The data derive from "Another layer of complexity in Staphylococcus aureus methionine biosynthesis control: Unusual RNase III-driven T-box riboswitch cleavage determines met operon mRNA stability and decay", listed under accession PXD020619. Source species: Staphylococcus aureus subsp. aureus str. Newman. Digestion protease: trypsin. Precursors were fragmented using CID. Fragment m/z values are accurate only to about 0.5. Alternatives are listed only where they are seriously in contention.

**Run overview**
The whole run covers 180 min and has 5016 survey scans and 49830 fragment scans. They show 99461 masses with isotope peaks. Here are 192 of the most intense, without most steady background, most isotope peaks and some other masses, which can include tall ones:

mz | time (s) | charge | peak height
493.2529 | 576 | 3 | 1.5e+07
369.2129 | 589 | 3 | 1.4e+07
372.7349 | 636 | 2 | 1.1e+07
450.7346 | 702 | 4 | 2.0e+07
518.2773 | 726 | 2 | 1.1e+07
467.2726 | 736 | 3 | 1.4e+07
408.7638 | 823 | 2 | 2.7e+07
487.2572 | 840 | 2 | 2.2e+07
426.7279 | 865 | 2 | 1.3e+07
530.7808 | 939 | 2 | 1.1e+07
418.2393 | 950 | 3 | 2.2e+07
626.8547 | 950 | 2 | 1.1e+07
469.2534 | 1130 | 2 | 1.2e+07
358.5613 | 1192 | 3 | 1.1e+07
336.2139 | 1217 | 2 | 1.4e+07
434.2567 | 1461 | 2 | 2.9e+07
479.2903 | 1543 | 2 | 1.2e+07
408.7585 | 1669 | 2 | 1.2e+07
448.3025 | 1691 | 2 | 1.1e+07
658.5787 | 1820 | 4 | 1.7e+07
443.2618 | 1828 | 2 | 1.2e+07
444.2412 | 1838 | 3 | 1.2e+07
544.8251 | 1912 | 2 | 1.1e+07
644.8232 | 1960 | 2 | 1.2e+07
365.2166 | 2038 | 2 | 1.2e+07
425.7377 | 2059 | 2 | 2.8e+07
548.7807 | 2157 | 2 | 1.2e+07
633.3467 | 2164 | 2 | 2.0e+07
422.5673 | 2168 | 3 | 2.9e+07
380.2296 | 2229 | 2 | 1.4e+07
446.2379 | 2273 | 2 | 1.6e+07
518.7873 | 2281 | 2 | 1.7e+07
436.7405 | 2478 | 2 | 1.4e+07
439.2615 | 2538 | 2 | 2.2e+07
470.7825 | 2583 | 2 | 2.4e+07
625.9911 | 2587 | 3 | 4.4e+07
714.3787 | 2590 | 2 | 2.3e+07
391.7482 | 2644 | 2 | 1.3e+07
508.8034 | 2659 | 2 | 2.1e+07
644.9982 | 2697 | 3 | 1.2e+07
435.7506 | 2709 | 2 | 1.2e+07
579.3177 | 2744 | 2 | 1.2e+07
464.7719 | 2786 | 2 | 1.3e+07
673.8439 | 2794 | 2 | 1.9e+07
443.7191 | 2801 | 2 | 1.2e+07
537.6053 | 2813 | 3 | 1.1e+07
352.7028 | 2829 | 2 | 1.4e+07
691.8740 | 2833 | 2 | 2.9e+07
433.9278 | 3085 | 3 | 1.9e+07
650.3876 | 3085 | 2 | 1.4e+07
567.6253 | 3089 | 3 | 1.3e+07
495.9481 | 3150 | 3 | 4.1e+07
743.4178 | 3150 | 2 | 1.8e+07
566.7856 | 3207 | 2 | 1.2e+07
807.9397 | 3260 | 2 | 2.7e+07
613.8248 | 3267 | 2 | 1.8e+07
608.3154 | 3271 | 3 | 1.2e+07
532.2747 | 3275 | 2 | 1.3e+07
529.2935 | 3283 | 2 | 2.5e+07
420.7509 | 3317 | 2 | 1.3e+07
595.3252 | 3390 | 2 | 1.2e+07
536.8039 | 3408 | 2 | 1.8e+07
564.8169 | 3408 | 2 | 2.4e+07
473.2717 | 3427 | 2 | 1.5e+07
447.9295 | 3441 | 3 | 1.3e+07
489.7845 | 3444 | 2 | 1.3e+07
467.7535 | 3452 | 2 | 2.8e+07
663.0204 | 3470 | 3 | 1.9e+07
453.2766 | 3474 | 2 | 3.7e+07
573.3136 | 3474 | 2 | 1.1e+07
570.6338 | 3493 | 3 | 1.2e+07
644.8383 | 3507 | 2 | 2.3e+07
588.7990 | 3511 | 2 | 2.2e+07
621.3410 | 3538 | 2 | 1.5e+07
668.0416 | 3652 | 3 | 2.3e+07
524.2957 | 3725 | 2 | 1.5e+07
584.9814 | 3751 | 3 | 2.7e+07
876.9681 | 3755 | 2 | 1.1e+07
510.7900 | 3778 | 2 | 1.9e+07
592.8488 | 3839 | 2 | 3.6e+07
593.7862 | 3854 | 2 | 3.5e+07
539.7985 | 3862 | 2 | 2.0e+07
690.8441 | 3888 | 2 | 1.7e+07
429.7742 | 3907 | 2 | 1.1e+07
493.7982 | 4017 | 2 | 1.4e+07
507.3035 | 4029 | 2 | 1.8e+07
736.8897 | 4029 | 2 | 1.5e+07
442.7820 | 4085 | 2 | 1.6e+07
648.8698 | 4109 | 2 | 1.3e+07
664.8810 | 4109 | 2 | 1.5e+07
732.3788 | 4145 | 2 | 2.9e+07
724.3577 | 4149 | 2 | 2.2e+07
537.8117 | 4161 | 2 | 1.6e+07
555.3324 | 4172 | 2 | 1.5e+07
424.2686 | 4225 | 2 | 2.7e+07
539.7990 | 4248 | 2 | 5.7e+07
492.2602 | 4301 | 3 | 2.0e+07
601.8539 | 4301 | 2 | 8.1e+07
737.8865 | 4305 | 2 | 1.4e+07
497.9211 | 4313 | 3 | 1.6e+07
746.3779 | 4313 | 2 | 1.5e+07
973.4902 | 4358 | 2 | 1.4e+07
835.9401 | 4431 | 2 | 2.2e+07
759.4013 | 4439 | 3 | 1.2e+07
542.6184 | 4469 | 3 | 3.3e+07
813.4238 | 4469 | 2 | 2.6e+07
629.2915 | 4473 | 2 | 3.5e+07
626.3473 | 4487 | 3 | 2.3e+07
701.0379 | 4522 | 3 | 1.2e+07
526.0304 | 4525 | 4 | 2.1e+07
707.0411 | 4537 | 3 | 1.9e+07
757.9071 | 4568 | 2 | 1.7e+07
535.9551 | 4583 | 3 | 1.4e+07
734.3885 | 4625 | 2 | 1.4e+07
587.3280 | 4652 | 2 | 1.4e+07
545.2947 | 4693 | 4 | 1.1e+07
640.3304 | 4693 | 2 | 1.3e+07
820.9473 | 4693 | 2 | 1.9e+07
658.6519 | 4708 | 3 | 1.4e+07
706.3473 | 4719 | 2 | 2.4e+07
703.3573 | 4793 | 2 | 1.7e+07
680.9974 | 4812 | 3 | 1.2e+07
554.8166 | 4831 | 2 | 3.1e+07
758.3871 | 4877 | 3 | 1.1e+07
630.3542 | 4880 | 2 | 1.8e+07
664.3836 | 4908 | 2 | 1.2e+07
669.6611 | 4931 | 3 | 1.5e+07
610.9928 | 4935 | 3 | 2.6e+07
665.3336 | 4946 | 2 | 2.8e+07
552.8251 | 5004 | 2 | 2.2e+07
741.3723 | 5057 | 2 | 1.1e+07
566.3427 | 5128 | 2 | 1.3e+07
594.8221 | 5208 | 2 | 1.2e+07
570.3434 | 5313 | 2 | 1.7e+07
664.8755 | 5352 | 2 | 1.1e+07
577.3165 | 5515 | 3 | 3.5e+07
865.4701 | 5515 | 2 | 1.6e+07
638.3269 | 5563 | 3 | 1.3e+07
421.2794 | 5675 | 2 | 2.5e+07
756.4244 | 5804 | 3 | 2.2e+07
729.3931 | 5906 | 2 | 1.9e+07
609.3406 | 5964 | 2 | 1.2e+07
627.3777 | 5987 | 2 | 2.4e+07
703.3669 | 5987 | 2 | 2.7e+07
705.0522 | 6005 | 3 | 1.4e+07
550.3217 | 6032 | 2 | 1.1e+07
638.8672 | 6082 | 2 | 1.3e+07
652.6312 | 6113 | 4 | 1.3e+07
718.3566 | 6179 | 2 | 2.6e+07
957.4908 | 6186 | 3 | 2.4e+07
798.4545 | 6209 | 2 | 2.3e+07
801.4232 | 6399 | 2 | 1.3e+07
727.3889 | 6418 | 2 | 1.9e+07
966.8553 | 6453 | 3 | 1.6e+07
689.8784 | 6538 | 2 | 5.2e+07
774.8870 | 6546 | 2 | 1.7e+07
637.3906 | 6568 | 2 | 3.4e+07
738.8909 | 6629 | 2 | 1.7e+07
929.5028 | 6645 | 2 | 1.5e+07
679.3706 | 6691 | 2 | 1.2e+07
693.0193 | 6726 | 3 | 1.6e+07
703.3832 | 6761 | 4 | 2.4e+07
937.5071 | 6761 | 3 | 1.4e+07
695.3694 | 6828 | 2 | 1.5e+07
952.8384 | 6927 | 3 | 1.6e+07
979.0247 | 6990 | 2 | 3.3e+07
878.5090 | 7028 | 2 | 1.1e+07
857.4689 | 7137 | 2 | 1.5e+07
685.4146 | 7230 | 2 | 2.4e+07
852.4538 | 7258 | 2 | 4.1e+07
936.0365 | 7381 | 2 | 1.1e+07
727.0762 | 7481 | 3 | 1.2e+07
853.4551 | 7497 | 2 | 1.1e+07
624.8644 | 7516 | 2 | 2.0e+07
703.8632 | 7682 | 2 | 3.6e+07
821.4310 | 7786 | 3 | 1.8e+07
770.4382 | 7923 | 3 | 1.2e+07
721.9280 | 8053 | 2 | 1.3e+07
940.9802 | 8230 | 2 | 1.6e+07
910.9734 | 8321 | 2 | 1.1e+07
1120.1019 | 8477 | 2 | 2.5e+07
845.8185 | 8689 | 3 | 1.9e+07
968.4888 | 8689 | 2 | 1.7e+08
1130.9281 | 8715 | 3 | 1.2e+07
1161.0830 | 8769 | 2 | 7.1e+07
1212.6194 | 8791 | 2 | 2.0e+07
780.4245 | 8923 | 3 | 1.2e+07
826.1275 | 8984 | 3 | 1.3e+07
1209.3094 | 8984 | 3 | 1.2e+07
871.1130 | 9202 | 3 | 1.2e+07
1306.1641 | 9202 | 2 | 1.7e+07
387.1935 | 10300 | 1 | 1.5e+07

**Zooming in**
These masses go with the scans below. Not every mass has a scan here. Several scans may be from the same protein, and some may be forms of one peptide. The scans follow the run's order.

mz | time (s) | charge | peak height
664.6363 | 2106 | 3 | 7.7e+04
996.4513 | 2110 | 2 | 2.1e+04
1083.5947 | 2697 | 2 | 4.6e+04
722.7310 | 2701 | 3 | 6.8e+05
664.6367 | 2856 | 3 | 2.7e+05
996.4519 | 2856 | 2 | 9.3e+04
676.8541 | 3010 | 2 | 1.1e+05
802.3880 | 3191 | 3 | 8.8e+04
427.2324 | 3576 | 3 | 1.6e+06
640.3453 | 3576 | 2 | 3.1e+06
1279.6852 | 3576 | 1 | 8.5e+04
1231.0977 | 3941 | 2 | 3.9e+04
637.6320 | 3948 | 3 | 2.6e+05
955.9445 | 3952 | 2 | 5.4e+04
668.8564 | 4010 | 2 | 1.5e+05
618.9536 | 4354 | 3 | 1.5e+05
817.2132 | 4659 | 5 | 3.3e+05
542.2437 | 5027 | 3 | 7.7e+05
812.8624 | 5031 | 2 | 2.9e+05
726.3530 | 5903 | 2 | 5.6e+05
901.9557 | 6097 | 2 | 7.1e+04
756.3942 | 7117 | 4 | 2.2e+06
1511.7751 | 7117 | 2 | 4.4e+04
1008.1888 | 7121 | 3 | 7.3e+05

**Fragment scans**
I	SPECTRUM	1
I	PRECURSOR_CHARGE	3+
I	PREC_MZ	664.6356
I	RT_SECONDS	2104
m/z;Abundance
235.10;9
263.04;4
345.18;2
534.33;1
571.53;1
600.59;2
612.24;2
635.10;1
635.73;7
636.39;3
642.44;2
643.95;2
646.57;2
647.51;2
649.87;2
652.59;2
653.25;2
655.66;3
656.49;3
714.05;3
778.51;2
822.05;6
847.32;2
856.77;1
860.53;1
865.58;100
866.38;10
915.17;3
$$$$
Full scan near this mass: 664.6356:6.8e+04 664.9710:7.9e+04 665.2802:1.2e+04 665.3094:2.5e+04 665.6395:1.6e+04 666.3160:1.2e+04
Putative peptide: YVSSEQVSEEEINH[Carbamidomethyl]ER
Chance of being right: 30%
Lower-ranked matches: YVSSEQVSEEEINHE[Carbamidomethyl]R, probability 5%
The fragments leave the site open.
Peak annotations (top candidate): {"y14^2+": 865.58, "a2": 235.10, "y13^2+": 822.05, "b2": 263.04, "y11^2+": 714.05, "y15^2+": 915.17, "y10^2+": 649.87, "y12^2+": 778.51}

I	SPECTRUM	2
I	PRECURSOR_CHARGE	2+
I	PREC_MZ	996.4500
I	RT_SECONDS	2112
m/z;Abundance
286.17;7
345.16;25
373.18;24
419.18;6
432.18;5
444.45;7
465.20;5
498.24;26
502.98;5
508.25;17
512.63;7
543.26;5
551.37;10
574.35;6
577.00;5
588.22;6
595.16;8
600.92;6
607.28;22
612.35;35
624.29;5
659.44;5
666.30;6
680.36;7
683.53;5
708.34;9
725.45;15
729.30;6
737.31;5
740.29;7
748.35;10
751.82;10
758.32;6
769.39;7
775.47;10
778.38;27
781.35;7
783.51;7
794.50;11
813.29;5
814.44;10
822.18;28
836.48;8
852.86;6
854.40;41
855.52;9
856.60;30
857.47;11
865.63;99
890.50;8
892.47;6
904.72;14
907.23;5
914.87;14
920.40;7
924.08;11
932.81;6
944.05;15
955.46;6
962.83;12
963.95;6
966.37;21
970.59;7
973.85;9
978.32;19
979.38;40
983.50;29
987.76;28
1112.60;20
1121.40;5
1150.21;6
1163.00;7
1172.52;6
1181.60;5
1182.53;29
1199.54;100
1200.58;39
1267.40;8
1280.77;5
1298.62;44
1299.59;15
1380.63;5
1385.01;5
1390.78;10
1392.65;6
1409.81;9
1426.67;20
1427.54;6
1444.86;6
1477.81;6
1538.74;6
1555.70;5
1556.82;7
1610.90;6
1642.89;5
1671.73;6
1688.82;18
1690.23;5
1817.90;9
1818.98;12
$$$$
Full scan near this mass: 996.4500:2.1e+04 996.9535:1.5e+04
Putative peptide: YVSSEQVSEEEINH[Carbamidomethyl]ER
Chance of being right: 85%
Lower-ranked matches: YVSSEQVSEEEINHE[Carbamidomethyl]R, probability 5%
The fragments leave the site open.
Peak annotations (top candidate): {"y9": 1199.54, "y14^2+": 865.63, "y10": 1298.62, "y6": 854.40, "y9 iso1": 1200.58, "y4": 612.35, "y14-18^2+": 856.60, "y7": 983.50, "y9-17": 1182.53, "y13^2+": 822.18, "precursor-18^2+": 987.76, "y12^2+": 778.38, "y3": 498.24, "y7-17": 966.37, "y11": 1426.67, "y8": 1112.60, "b14": 1688.82, "y10 iso1": 1299.59, "y5": 725.45, "y15^2+": 914.87, "b15 iso1": 1818.98, "b7-18": 775.47, "y6 iso1": 855.52, "y5-17": 708.34, "b15": 1817.90, "y2-18": 286.17, "y11 iso1": 1427.54, "a6": 666.30, "b14-17": 1671.73, "y12-17": 1538.74, "b4-18": 419.18, "b12": 1380.63, "y9-18": 1181.60, "b10-17": 1121.40, "y12": 1555.70, "y13": 1642.89}

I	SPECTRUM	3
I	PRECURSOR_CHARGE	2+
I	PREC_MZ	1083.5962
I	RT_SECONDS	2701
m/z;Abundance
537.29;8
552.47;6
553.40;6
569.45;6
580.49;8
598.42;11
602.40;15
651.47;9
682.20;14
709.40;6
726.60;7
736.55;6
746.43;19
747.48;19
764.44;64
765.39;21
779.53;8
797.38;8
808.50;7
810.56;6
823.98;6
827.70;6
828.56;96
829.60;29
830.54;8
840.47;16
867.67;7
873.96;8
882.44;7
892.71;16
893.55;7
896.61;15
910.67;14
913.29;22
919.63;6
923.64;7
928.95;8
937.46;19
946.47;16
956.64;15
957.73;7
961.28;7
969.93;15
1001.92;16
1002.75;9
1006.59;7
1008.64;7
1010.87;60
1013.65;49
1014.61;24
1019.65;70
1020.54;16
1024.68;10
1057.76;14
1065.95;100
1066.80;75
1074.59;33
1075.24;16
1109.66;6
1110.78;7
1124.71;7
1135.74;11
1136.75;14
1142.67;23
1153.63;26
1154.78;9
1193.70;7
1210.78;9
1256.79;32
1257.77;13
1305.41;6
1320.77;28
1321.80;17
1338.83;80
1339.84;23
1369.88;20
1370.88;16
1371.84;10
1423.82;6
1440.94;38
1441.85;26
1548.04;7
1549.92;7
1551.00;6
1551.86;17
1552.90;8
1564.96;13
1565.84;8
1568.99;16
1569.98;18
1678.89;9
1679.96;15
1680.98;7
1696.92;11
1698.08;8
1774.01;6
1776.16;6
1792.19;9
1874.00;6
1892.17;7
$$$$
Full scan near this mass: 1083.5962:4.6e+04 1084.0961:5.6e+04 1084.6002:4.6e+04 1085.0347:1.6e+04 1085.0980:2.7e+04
Putative peptide: EVLKQQALNEGKPENIVEK
Chance of being right: 99%
Lower-ranked matches: none
Peak annotations: {"y7": 828.56, "b12": 1338.83, "b18^2+": 1010.87, "y9": 1013.65, "y13": 1440.94, "precursor-18^2+": 1074.59, "y11": 1256.79, "y7 iso1": 829.60, "b12-18": 1320.77, "b10": 1153.63, "y13 iso1": 1441.85, "y9 iso1": 1014.61, "b12 iso1": 1339.84, "y10": 1142.67, "y16^2+": 913.29, "y12": 1369.88, "y14 iso1": 1569.98, "y14-17": 1551.86, "y12 iso1": 1370.88, "b8-18": 892.71, "y14": 1568.99, "y8": 956.64, "y5": 602.40, "b16^2+": 896.61, "y15-17": 1679.96, "b8": 910.67, "b10-17": 1136.75, "b14": 1564.96, "y11 iso1": 1257.77, "y15": 1696.92, "b5": 598.42, "b10-18": 1135.74, "b9": 1024.68, "b16": 1792.19, "b10 iso1": 1154.78, "b11": 1210.78, "b15": 1678.89, "b14 iso1": 1565.84, "y15 iso1": 1698.08, "b5-18": 580.49, "b7-18": 779.53, "y14-17 iso1": 1552.90, "b6": 726.60, "y8 iso1": 957.73, "b9-18": 1006.59, "b14-17": 1548.04, "b11-17": 1193.70, "y10-18": 1124.71, "y15-17 iso1": 1680.98, "y13-17": 1423.82, "b6-17": 709.40, "b16-18": 1774.01, "b17-17": 1874.00, "y7-18": 810.56}

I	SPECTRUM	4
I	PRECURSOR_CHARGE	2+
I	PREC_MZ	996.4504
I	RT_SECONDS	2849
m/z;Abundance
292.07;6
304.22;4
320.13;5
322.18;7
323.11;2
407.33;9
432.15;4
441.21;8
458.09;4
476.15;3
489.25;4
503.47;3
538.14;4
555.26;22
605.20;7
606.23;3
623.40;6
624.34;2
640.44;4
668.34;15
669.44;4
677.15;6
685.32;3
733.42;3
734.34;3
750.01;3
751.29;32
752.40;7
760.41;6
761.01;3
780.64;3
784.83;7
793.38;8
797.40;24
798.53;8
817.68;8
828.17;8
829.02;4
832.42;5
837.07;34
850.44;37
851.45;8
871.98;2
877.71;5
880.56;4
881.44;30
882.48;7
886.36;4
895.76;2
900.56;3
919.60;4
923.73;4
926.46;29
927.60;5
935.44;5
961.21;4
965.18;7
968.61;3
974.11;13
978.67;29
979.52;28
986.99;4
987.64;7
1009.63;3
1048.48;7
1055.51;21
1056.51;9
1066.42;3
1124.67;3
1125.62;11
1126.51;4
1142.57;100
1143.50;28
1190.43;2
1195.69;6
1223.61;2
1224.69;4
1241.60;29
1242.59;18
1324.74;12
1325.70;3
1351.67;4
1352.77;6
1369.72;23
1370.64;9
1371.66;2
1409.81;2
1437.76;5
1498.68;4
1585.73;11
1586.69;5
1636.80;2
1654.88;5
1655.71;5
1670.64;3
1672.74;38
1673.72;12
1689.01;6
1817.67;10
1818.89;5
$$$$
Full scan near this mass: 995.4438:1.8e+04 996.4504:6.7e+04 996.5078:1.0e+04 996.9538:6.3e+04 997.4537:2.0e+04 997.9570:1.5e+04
Putative peptide: [Carbamidomethyl]-YVSSEQVSEEEINHER
Chance of being right: 85%
Lower-ranked matches: none
Peak annotations: {"y9": 1142.57, "y14": 1672.74, "b7": 850.44, "y14^2+": 837.07, "b6": 751.29, "y10": 1241.60, "y7": 926.46, "y9 iso1": 1143.50, "y6": 797.40, "y11": 1369.72, "y4": 555.26, "y8": 1055.51, "y10 iso1": 1242.59, "y5": 668.34, "y14 iso1": 1673.72, "b11": 1324.74, "y13": 1585.73, "b15": 1817.67, "y11 iso1": 1370.64, "y8 iso1": 1056.51, "b3": 407.33, "y3": 441.21, "y14-18^2+": 828.17, "b7 iso1": 851.45, "y13^2+": 793.38, "y6 iso1": 798.53, "b9-18": 1048.48, "b5-18": 605.20, "b6 iso1": 752.40, "b5": 623.40, "b2": 320.13, "y14-17": 1655.71, "y13 iso1": 1586.69, "y7 iso1": 927.60, "b7-18": 832.42, "b12": 1437.76, "y12": 1498.68, "y5 iso1": 669.44, "y11-18": 1351.67, "y2": 304.22, "b11 iso1": 1325.70, "b6-18": 733.42, "y12^2+": 750.01, "y11^2+": 685.32, "b4-18": 476.15, "b9": 1066.42, "y10-18": 1223.61, "b5 iso1": 624.34}

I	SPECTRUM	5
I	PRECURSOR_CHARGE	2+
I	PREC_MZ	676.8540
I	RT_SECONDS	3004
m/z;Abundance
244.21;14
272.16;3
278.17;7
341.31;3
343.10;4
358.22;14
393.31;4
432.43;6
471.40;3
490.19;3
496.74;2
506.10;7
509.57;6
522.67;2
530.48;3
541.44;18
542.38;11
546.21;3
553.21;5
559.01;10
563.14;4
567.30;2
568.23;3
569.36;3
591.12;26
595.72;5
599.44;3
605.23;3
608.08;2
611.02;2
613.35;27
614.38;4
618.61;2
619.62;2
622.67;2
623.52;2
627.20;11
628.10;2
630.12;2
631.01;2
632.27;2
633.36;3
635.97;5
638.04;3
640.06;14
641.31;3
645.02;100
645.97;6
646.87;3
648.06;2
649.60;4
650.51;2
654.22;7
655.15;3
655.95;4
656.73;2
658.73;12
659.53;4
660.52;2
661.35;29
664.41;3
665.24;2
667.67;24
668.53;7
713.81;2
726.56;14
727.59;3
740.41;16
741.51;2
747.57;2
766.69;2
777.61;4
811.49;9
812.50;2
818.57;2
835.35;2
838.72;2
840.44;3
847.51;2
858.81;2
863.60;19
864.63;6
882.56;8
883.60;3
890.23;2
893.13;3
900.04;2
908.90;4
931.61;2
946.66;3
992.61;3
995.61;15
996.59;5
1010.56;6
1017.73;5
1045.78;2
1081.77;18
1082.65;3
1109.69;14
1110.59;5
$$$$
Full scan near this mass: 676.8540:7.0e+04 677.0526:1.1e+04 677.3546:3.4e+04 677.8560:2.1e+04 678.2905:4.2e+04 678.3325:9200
Putative peptide: [Carbamidomethyl]-DVAM[Oxidation]HIAAINPK
Chance of being right: 70%
Lower-ranked matches: none
Peak annotations: {"y6": 613.35, "y11^2+": 591.12, "y8": 863.60, "y10^2+": 541.44, "y10": 1081.77, "b6": 740.41, "b9": 995.61, "y7": 726.56, "y2 or a2": 244.21, "y3": 358.22, "b10": 1109.69, "y5": 542.38, "b5": 627.20, "b7": 811.49, "b8": 882.56, "y9": 1010.56, "b9 iso1": 996.59, "b10 iso1": 1110.59, "y6 iso1": 614.38, "y3-17": 341.31, "b2": 272.16, "y10 iso1": 1082.65, "y4": 471.40, "y7 iso1": 727.59, "b4": 490.19, "b8 iso1": 883.60, "a5": 599.44, "b6 iso1": 741.51, "b5 iso1": 628.10, "b7 iso1": 812.50}

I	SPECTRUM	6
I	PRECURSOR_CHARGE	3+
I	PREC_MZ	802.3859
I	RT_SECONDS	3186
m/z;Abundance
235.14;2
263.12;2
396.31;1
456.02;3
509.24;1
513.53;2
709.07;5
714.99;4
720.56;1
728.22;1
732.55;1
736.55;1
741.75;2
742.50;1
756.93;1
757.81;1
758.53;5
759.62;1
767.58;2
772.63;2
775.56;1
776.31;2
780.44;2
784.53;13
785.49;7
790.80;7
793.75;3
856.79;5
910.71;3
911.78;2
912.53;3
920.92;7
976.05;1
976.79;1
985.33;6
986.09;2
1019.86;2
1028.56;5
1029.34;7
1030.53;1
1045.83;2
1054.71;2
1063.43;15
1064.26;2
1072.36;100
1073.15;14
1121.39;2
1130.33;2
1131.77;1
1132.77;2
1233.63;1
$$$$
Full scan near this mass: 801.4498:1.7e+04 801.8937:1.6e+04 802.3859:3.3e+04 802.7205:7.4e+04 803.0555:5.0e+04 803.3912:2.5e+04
Compared with scan 2, this peptide measures about 413.25 Da heavier. Moved by the same mass, divided by the ion's charge: that scan's y12^2+ to 985.33 (y16^2+ here), y13^2+ to 1028.56 (y17^2+ here), y14^2+ to 1072.36 (y18^2+ here).
Putative peptide: YVSSEQVSEEEIN[Deamidated]HEREVLK
Chance of being right: 80%
Lower-ranked matches: none
Peak annotations: {"y18^2+": 1072.36, "y18-18^2+": 1063.43, "y15^2+": 920.92, "y16^2+": 985.33, "y14^2+": 856.79, "y17^2+": 1028.56, "y7^2+": 456.02, "b7": 793.75, "y7": 910.71, "b2": 263.12, "b19^2+": 1130.33, "y7 iso1": 911.78}

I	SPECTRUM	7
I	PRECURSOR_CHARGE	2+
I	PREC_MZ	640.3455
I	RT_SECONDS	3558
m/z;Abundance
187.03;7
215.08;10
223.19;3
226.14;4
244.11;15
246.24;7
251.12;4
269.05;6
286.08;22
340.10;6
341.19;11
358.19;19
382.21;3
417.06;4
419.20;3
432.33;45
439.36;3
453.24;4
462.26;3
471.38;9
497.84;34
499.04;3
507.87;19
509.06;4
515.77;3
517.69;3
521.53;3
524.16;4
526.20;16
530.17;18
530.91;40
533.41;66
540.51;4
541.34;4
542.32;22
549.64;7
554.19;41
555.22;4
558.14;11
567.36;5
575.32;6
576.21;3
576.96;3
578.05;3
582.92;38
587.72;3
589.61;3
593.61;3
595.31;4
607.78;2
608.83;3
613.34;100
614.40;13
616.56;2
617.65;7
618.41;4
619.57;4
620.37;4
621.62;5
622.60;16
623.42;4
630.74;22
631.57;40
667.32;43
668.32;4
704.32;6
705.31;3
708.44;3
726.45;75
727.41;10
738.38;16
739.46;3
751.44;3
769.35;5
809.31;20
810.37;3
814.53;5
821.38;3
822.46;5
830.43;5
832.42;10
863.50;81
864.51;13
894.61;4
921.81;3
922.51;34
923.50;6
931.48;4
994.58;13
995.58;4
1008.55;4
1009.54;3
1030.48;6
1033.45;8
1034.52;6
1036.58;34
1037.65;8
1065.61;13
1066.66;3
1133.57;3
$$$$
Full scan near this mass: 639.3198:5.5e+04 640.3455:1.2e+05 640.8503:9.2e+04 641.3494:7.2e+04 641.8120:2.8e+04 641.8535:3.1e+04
Putative peptide: DVAMHIAAINPK
Chance of being right: 99%
Lower-ranked matches: none
Peak annotations: {"y6": 613.34, "y8": 863.50, "y7": 726.45, "y10^2+": 533.41, "y8^2+": 432.33, "b6": 667.32, "b5": 554.19, "precursor-18^2+": 631.57, "y11^2+": 582.92, "y9^2+": 497.84, "b9": 922.51, "b10": 1036.58, "y5": 542.32, "b3": 286.08, "b8": 809.31, "y3": 358.19, "b7": 738.38, "a5": 526.20, "y2": 244.11, "y9": 994.58, "y8 iso1": 864.51, "y6 iso1": 614.40, "y10": 1065.61, "y3-17": 341.19, "b2": 215.08, "y7 iso1": 727.41, "y4": 471.38, "b10 iso1": 1037.65, "a2": 187.03, "b9 iso1": 923.50, "y6-18": 595.31, "b6 iso1": 668.32, "y2-18": 226.14, "a10": 1008.55, "y4-18": 453.24, "b5 iso1": 555.22, "y9 iso1": 995.58, "b11": 1133.57, "b8 iso1": 810.37, "y7-18": 708.44, "b7 iso1": 739.46, "y10 iso1": 1066.66}

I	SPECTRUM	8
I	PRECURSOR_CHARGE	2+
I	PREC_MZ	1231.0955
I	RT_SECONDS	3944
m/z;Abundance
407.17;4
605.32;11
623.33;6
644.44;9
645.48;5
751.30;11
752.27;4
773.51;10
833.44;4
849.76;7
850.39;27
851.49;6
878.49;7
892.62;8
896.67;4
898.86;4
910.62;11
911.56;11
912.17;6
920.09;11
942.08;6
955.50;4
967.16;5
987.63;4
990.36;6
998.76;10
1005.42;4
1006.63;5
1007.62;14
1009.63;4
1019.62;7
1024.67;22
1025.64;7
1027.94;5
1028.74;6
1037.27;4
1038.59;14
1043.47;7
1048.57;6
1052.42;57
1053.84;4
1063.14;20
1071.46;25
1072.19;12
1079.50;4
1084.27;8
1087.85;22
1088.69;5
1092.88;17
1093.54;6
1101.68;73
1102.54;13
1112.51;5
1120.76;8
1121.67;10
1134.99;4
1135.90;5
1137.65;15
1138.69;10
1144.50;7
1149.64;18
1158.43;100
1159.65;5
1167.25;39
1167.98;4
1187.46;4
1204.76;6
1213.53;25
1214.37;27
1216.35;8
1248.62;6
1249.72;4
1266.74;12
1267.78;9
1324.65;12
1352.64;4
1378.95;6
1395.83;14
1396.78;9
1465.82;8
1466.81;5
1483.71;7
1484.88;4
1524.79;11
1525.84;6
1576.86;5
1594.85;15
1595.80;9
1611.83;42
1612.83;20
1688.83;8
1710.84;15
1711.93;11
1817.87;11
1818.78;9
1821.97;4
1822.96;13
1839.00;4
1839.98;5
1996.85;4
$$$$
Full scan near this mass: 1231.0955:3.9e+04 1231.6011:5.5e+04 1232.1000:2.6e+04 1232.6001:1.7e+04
Against scan 4, the neutral mass is about 469.29 Da heavier. The peaks in common include scan 4's b3, b5, b6, b7, b11 and b15. Moved by the same mass: scan 4's y2 to 773.51 (y6 here), y3 to 910.62 (y7 here), y4 to 1024.67 (y8 here), y5 to 1137.65 (y9 here), y6 to 1266.74 (y10 here).
Putative peptide: [Carbamidomethyl]-YVSSEQVSEEEINHEREVLK
Chance of being right: 65%
Lower-ranked matches: none
Peak annotations: {"b19^2+": 1158.43, "b18^2+": 1101.68, "b17^2+": 1052.42, "y13": 1611.83, "b7": 850.39, "y18^2+": 1071.46, "y8": 1024.67, "y13 iso1": 1612.83, "y13-17": 1594.85, "y9": 1137.65, "y14": 1710.84, "y8-17": 1007.62, "y11": 1395.83, "a9": 1038.59, "y10": 1266.74, "b11": 1324.65, "y14 iso1": 1711.93, "y12": 1524.79, "b5-18": 605.32, "b6": 751.30, "y7": 910.62, "y15^2+": 920.09, "b15": 1817.87, "y6": 773.51, "y9 iso1": 1138.69, "y5": 644.44, "y11 iso1": 1396.78, "y13-17 iso1": 1595.80, "b15 iso1": 1818.78, "y10 iso1": 1267.78, "b14": 1688.83, "y7-18": 892.62, "y8 iso1": 1025.64, "b5": 623.33, "y12 iso1": 1525.84, "b7 iso1": 851.49, "b9-18": 1048.57, "y10-18": 1248.62, "y8-18": 1006.63, "y5 iso1": 645.48, "y15 iso1": 1839.98, "b3": 407.17, "b7-17": 833.44, "b6 iso1": 752.27, "y15-17": 1821.97, "y15": 1839.00}

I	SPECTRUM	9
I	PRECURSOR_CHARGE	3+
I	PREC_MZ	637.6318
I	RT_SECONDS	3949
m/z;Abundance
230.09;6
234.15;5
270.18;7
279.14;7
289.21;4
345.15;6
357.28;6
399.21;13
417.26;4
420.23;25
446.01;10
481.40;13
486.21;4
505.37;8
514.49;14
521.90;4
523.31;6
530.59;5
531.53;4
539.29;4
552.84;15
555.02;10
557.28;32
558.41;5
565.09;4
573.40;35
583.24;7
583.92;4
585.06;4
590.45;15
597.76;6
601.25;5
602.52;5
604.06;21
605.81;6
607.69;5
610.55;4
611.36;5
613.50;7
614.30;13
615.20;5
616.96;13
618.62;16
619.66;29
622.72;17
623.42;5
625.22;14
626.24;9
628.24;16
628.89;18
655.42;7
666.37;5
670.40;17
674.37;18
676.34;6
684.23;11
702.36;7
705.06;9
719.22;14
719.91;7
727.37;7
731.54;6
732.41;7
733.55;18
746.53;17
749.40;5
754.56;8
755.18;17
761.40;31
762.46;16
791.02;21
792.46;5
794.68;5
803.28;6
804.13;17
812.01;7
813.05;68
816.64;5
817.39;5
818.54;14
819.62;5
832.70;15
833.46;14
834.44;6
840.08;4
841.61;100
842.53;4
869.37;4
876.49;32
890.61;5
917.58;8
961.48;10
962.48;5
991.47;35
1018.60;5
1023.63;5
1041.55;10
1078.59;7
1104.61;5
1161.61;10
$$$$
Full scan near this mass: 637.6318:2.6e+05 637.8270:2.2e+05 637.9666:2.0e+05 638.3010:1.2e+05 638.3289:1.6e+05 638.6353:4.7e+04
Putative peptide: [Carbamidomethyl]-TKTDNDAFGAYLHMGGR
Chance of being right: 40%
Lower-ranked matches: TKTDND[Carbamidomethyl]AFGAYLHMGGR, probability 20%; TK[Carbamidomethyl]TDNDAFGAYLHMGGR, probability 5%
The fragments leave the site open.
Peak annotations (top candidate): {"y15^2+": 813.05, "y5": 557.28, "y16^2+": 876.49, "y4": 420.23, "b13^2+": 746.53, "y6": 670.40, "y11^2+": 590.45, "y9^2+": 481.40, "y9": 961.48, "y10^2+": 555.02, "y13^2+": 705.06, "b10": 1078.59, "b14^2+": 812.01, "b6": 732.41, "y5 iso1": 558.41, "y9 iso1": 962.48, "b4-17": 486.21, "y3": 289.21}

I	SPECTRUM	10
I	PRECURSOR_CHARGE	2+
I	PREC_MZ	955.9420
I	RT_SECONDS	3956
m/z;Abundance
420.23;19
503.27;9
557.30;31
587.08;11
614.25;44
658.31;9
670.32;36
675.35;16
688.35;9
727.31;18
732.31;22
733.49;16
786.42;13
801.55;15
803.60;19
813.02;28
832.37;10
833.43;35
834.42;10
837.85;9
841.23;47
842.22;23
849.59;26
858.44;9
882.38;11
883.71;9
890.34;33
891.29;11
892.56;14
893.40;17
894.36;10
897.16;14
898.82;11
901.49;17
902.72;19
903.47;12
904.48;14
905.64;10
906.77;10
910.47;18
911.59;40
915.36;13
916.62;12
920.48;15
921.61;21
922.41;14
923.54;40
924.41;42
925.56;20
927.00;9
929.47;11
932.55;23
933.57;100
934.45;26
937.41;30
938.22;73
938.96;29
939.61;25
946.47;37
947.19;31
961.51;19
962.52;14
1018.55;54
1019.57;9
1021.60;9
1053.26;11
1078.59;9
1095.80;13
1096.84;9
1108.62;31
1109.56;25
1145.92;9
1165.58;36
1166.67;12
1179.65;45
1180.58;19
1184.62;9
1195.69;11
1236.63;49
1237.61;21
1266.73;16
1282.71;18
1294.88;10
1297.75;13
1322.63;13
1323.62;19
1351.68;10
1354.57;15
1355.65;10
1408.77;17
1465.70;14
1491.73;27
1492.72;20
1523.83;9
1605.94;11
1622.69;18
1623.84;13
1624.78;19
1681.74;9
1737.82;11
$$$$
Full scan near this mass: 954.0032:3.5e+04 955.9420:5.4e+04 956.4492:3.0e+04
Putative peptide: no confident match

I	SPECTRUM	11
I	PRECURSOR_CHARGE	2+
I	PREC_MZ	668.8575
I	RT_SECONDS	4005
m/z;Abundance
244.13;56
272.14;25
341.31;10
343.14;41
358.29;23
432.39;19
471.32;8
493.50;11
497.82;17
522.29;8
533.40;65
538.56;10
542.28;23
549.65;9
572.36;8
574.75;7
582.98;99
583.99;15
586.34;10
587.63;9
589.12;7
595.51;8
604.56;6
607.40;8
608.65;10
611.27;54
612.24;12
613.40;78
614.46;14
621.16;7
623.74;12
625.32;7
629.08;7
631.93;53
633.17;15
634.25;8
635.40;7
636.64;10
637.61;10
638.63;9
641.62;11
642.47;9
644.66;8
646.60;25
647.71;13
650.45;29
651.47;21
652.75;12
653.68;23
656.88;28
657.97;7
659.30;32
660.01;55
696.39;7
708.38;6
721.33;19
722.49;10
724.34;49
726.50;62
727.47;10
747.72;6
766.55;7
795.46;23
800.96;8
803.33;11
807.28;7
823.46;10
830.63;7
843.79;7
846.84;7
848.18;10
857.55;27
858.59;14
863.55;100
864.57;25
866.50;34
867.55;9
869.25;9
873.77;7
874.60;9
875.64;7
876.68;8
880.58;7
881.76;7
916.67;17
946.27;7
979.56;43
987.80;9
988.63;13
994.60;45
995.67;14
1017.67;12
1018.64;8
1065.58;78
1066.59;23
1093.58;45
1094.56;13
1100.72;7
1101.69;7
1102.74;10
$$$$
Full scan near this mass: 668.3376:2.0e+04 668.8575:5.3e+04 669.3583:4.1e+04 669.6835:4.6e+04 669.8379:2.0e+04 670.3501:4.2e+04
Compared with scan 7, this peptide measures about 57.02 Da heavier. Shared peaks include that scan's y7, y8, y8^2+, y9, y9^2+, y10, y10^2+ and y11^2+. Shifted by that mass: that scan's b2 to 272.14, b3 to 343.14, b5 to 611.27, b6 to 724.34, b7 to 795.46.
Putative peptide: [Carbamidomethyl]-DVAMHIAAINPK
Chance of being right: 85%
Lower-ranked matches: D[Carbamidomethyl]VAMHIAAINPK, probability 5%
The fragments leave the site open.
Peak annotations (top candidate): {"y8": 863.55, "y11^2+": 582.98, "y10": 1065.58, "y6": 613.40, "y10^2+": 533.40, "y7": 726.50, "a2 or y2": 244.13, "precursor-18^2+": 660.01, "b5": 611.27, "b6": 724.34, "b10": 1093.58, "y9": 994.60, "b9": 979.56, "b3": 343.14, "b8": 866.50, "y8 iso1": 864.57, "b2": 272.14, "y5": 542.28, "y10 iso1": 1066.59, "b7": 795.46, "y3": 358.29, "y8^2+": 432.39, "y9^2+": 497.82, "y6 iso1": 614.46, "y9 iso1": 995.67, "b10 iso1": 1094.56, "b5 iso1": 612.24, "y7 iso1": 727.47, "b8 iso1": 867.55, "y4": 471.32, "a6": 696.39}

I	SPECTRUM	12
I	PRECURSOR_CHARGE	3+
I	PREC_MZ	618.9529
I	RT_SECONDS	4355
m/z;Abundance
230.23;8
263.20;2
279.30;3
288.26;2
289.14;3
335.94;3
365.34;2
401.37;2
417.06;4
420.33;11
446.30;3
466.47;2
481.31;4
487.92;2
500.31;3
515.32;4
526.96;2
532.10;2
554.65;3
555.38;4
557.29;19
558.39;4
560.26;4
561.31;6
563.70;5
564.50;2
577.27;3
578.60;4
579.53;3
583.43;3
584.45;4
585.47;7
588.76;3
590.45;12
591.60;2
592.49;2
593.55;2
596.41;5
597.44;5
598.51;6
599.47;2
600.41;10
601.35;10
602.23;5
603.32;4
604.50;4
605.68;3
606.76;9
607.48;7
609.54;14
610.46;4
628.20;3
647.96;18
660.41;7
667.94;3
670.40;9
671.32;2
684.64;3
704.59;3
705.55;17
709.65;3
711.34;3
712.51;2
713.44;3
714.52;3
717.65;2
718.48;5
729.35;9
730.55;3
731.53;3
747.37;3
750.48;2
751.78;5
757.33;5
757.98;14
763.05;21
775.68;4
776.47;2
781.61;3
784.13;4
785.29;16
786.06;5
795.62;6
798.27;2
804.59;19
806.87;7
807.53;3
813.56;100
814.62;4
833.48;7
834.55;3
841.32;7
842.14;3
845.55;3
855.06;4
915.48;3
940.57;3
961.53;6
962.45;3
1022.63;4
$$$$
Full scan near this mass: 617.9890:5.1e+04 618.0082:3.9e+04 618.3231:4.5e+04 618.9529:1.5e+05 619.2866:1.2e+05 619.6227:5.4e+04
Putative peptide: TKTDN[Deamidated]DAFGAYLHMGGR
Chance of being right: 98%
Lower-ranked matches: none
Peak annotations: {"y15^2+": 813.56, "y14^2+": 763.05, "y15-18^2+": 804.59, "y5": 557.29, "y12^2+": 647.96, "y13^2+": 705.55, "y11^2+": 590.45, "y4": 420.33, "y6": 670.40, "b7-18": 729.35, "b2": 230.23, "y7": 833.48, "y9": 961.53, "b5": 561.31, "y5 iso1": 558.39, "y3": 289.14, "y7 iso1": 834.55, "y9 iso1": 962.45, "b7": 747.37, "b4": 446.30, "y6 iso1": 671.32}

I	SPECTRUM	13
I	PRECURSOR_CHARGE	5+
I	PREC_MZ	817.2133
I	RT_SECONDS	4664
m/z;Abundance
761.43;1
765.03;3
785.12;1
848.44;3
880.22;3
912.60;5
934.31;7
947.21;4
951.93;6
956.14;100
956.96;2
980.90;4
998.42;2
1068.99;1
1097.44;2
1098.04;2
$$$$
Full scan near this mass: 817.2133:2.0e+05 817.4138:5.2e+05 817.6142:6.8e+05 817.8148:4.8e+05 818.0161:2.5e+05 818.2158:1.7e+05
Putative peptide: YVSSEQVSEEEINHEREVLKQQALNEGKPENIVEK
Chance of being right: 60%
Lower-ranked matches: none
Peak annotations: {"y8": 956.14, "b8": 880.22, "y8 iso1": 956.96}

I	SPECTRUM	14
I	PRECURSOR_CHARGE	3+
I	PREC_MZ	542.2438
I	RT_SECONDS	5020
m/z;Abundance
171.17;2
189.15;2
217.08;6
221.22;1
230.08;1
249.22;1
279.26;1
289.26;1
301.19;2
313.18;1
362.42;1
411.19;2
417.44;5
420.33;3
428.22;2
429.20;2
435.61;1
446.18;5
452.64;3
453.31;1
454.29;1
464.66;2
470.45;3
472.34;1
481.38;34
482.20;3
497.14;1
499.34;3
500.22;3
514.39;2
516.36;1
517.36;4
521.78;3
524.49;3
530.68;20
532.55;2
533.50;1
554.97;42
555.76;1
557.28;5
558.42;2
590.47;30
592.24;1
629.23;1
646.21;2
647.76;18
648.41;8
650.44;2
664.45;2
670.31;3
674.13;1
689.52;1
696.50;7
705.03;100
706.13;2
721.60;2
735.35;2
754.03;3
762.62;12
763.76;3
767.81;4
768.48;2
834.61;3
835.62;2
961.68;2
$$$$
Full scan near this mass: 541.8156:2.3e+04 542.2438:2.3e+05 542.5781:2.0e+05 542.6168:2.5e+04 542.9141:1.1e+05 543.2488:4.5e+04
Compared with scan 12, this peptide measures about 230.13 Da lighter. The peaks in common include scan 12's y4, y5, y6, y11^2+, y12^2+ and y14^2+.
Putative peptide: TDNDAFGAYLHMGGR
Chance of being right: 99%
Lower-ranked matches: none
Peak annotations: {"y13^2+": 705.03, "y10^2+": 554.97, "y9^2+": 481.38, "y11^2+": 590.47, "y12^2+": 647.76, "y14^2+": 762.62, "b2": 217.08, "y7^2+": 417.44, "b4": 446.18, "y5": 557.28, "b5-17": 500.22, "y6": 670.31, "y4": 420.33, "a2": 189.15, "b4-18": 428.22, "y5 iso1": 558.42}

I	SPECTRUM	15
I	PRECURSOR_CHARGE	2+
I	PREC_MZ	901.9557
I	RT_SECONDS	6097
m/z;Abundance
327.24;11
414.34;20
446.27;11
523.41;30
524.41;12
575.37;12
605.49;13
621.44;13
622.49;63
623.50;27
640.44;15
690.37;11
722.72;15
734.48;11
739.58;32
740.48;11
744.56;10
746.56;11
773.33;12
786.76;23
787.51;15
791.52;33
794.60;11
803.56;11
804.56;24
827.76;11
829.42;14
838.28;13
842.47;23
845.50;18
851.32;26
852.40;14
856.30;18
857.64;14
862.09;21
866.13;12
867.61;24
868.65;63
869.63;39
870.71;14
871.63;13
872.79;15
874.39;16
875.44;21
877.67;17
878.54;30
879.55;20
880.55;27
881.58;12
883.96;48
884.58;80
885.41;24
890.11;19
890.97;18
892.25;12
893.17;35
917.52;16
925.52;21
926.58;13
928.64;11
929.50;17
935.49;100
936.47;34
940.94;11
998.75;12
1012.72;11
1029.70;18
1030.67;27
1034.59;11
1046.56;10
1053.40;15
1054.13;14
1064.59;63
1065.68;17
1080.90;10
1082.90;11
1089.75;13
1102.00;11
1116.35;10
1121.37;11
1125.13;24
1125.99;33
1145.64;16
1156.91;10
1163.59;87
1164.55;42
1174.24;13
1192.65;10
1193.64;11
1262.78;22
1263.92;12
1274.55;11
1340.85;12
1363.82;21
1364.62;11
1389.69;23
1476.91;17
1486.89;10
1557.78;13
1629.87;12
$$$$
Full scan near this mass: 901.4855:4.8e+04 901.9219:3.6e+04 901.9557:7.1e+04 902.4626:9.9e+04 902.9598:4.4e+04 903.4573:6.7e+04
Putative peptide: [Carbamidomethyl]-IGVLTVVEGSTDEEAAR
Chance of being right: 30%
Lower-ranked matches: none
Peak annotations: {"y9": 935.49, "y11": 1163.59, "y10": 1064.59, "b8": 868.65, "b6-18": 622.49, "y11 iso1": 1164.55, "b8 iso1": 869.63, "precursor-18^2+": 893.17, "y9 iso1": 936.47, "y7": 791.52, "b7": 739.58, "b5-18": 523.41, "y8": 878.54, "b6-18 iso1": 623.50, "y12": 1262.78, "y13": 1363.82, "y8 iso1": 879.55, "y10 iso1": 1065.68, "y14": 1476.91, "y11-18": 1145.64, "y9-18": 917.52, "b6": 640.44, "b5-18 iso1": 524.41, "y5": 575.37, "y12 iso1": 1263.92, "y6": 690.37, "y4": 446.27, "b7 iso1": 740.48, "b10": 1012.72, "b3": 327.24, "b14": 1486.89, "y10-18": 1046.56}

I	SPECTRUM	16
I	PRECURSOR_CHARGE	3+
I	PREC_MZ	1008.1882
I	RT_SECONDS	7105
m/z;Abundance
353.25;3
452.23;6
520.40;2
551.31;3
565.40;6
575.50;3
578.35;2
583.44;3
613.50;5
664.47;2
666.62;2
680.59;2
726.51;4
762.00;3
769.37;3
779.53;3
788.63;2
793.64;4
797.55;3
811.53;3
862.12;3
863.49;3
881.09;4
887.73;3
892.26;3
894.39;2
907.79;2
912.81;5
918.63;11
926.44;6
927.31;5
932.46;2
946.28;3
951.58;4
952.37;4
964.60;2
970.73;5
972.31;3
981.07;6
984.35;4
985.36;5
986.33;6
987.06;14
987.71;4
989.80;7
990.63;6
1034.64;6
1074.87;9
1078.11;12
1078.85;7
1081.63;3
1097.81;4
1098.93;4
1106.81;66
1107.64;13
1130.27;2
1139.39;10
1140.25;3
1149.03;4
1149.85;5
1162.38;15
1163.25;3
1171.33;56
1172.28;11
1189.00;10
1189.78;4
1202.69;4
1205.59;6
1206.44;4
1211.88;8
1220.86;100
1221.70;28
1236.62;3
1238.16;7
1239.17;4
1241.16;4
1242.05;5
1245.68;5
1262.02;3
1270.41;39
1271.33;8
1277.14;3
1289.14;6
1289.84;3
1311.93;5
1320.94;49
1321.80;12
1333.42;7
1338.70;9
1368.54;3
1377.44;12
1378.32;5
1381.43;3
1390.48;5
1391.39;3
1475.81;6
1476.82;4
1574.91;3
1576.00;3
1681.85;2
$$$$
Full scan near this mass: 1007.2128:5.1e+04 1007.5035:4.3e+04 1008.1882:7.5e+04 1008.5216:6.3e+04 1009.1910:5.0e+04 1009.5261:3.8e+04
Putative peptide: IGVLTVVEGSTDEEAARDVAM[Oxidation]HIAAINPK
Chance of being right: 99%
Lower-ranked matches: none
Peak annotations: {"y23^2+": 1220.86, "y21^2+": 1106.81, "y22^2+": 1171.33, "y25^2+": 1320.94, "y24^2+": 1270.41, "y20^2+": 1078.11, "y26^2+": 1377.44, "y26^3+": 918.63, "y23-18^2+": 1211.88, "y19^2+": 1034.64, "b6-18": 565.40, "y17^2+": 926.44, "b23^2+": 1205.59, "y6": 613.50, "b22^2+": 1149.03, "b24^2+": 1241.16, "y8": 863.49, "b8": 811.53, "b6": 583.44, "y16^2+": 862.12, "y10": 1081.63, "y15^2+": 797.55, "y14^2+": 762.00, "b7-18": 664.47}

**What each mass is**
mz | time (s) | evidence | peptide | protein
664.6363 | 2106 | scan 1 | YVSSEQVSEEEINH[Carbamidomethyl]ER (only a guess) | tsf, if the peptide is right
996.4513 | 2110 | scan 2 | YVSSEQVSEEEINH[Carbamidomethyl]ER (site uncertain) | tsf
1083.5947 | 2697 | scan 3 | EVLKQQALNEGKPENIVEK | tsf
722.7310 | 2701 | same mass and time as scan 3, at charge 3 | EVLKQQALNEGKPENIVEK | tsf
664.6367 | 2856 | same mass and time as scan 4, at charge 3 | [Carbamidomethyl]-YVSSEQVSEEEINHER | tsf
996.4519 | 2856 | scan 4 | [Carbamidomethyl]-YVSSEQVSEEEINHER | tsf
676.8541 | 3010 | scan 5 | [Carbamidomethyl]-DVAM[Oxidation]HIAAINPK (uncertain) | tsf, if the peptide is right
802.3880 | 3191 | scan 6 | YVSSEQVSEEEIN[Deamidated]HEREVLK (uncertain) | tsf, if the peptide is right
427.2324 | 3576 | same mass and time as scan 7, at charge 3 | DVAMHIAAINPK | tsf
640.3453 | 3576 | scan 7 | DVAMHIAAINPK | tsf
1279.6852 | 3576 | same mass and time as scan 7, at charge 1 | DVAMHIAAINPK | tsf
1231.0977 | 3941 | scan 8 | [Carbamidomethyl]-YVSSEQVSEEEINHEREVLK (uncertain) | tsf, if the peptide is right
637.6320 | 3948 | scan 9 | [Carbamidomethyl]-TKTDNDAFGAYLHMGGR (only a guess) | tsf, if the peptide is right
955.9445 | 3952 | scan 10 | no label | -
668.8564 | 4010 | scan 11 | [Carbamidomethyl]-DVAMHIAAINPK (site uncertain) | tsf
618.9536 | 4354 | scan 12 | TKTDN[Deamidated]DAFGAYLHMGGR | tsf
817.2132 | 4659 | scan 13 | YVSSEQVSEEEINHEREVLKQQALNEGKPENIVEK (uncertain) | tsf, if the peptide is right
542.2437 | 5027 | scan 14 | TDNDAFGAYLHMGGR | tsf
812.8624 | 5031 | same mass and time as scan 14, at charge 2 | TDNDAFGAYLHMGGR | tsf
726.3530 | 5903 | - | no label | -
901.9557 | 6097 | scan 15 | [Carbamidomethyl]-IGVLTVVEGSTDEEAAR (only a guess) | tsf, if the peptide is right
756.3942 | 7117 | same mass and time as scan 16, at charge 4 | IGVLTVVEGSTDEEAARDVAM[Oxidation]HIAAINPK | tsf
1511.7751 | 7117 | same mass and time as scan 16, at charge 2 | IGVLTVVEGSTDEEAARDVAM[Oxidation]HIAAINPK | tsf
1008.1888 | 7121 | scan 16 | IGVLTVVEGSTDEEAARDVAM[Oxidation]HIAAINPK | tsf

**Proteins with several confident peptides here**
- Scans 2, 3, 4, 7, 11, 12, 14 and 16: 6 peptides of Elongation factor Ts (tsf, P64054). These scans cover residues 146-226 of its 293 residues. Scans 1, 5, 6, 8, 9, 13 and 15 may belong here too.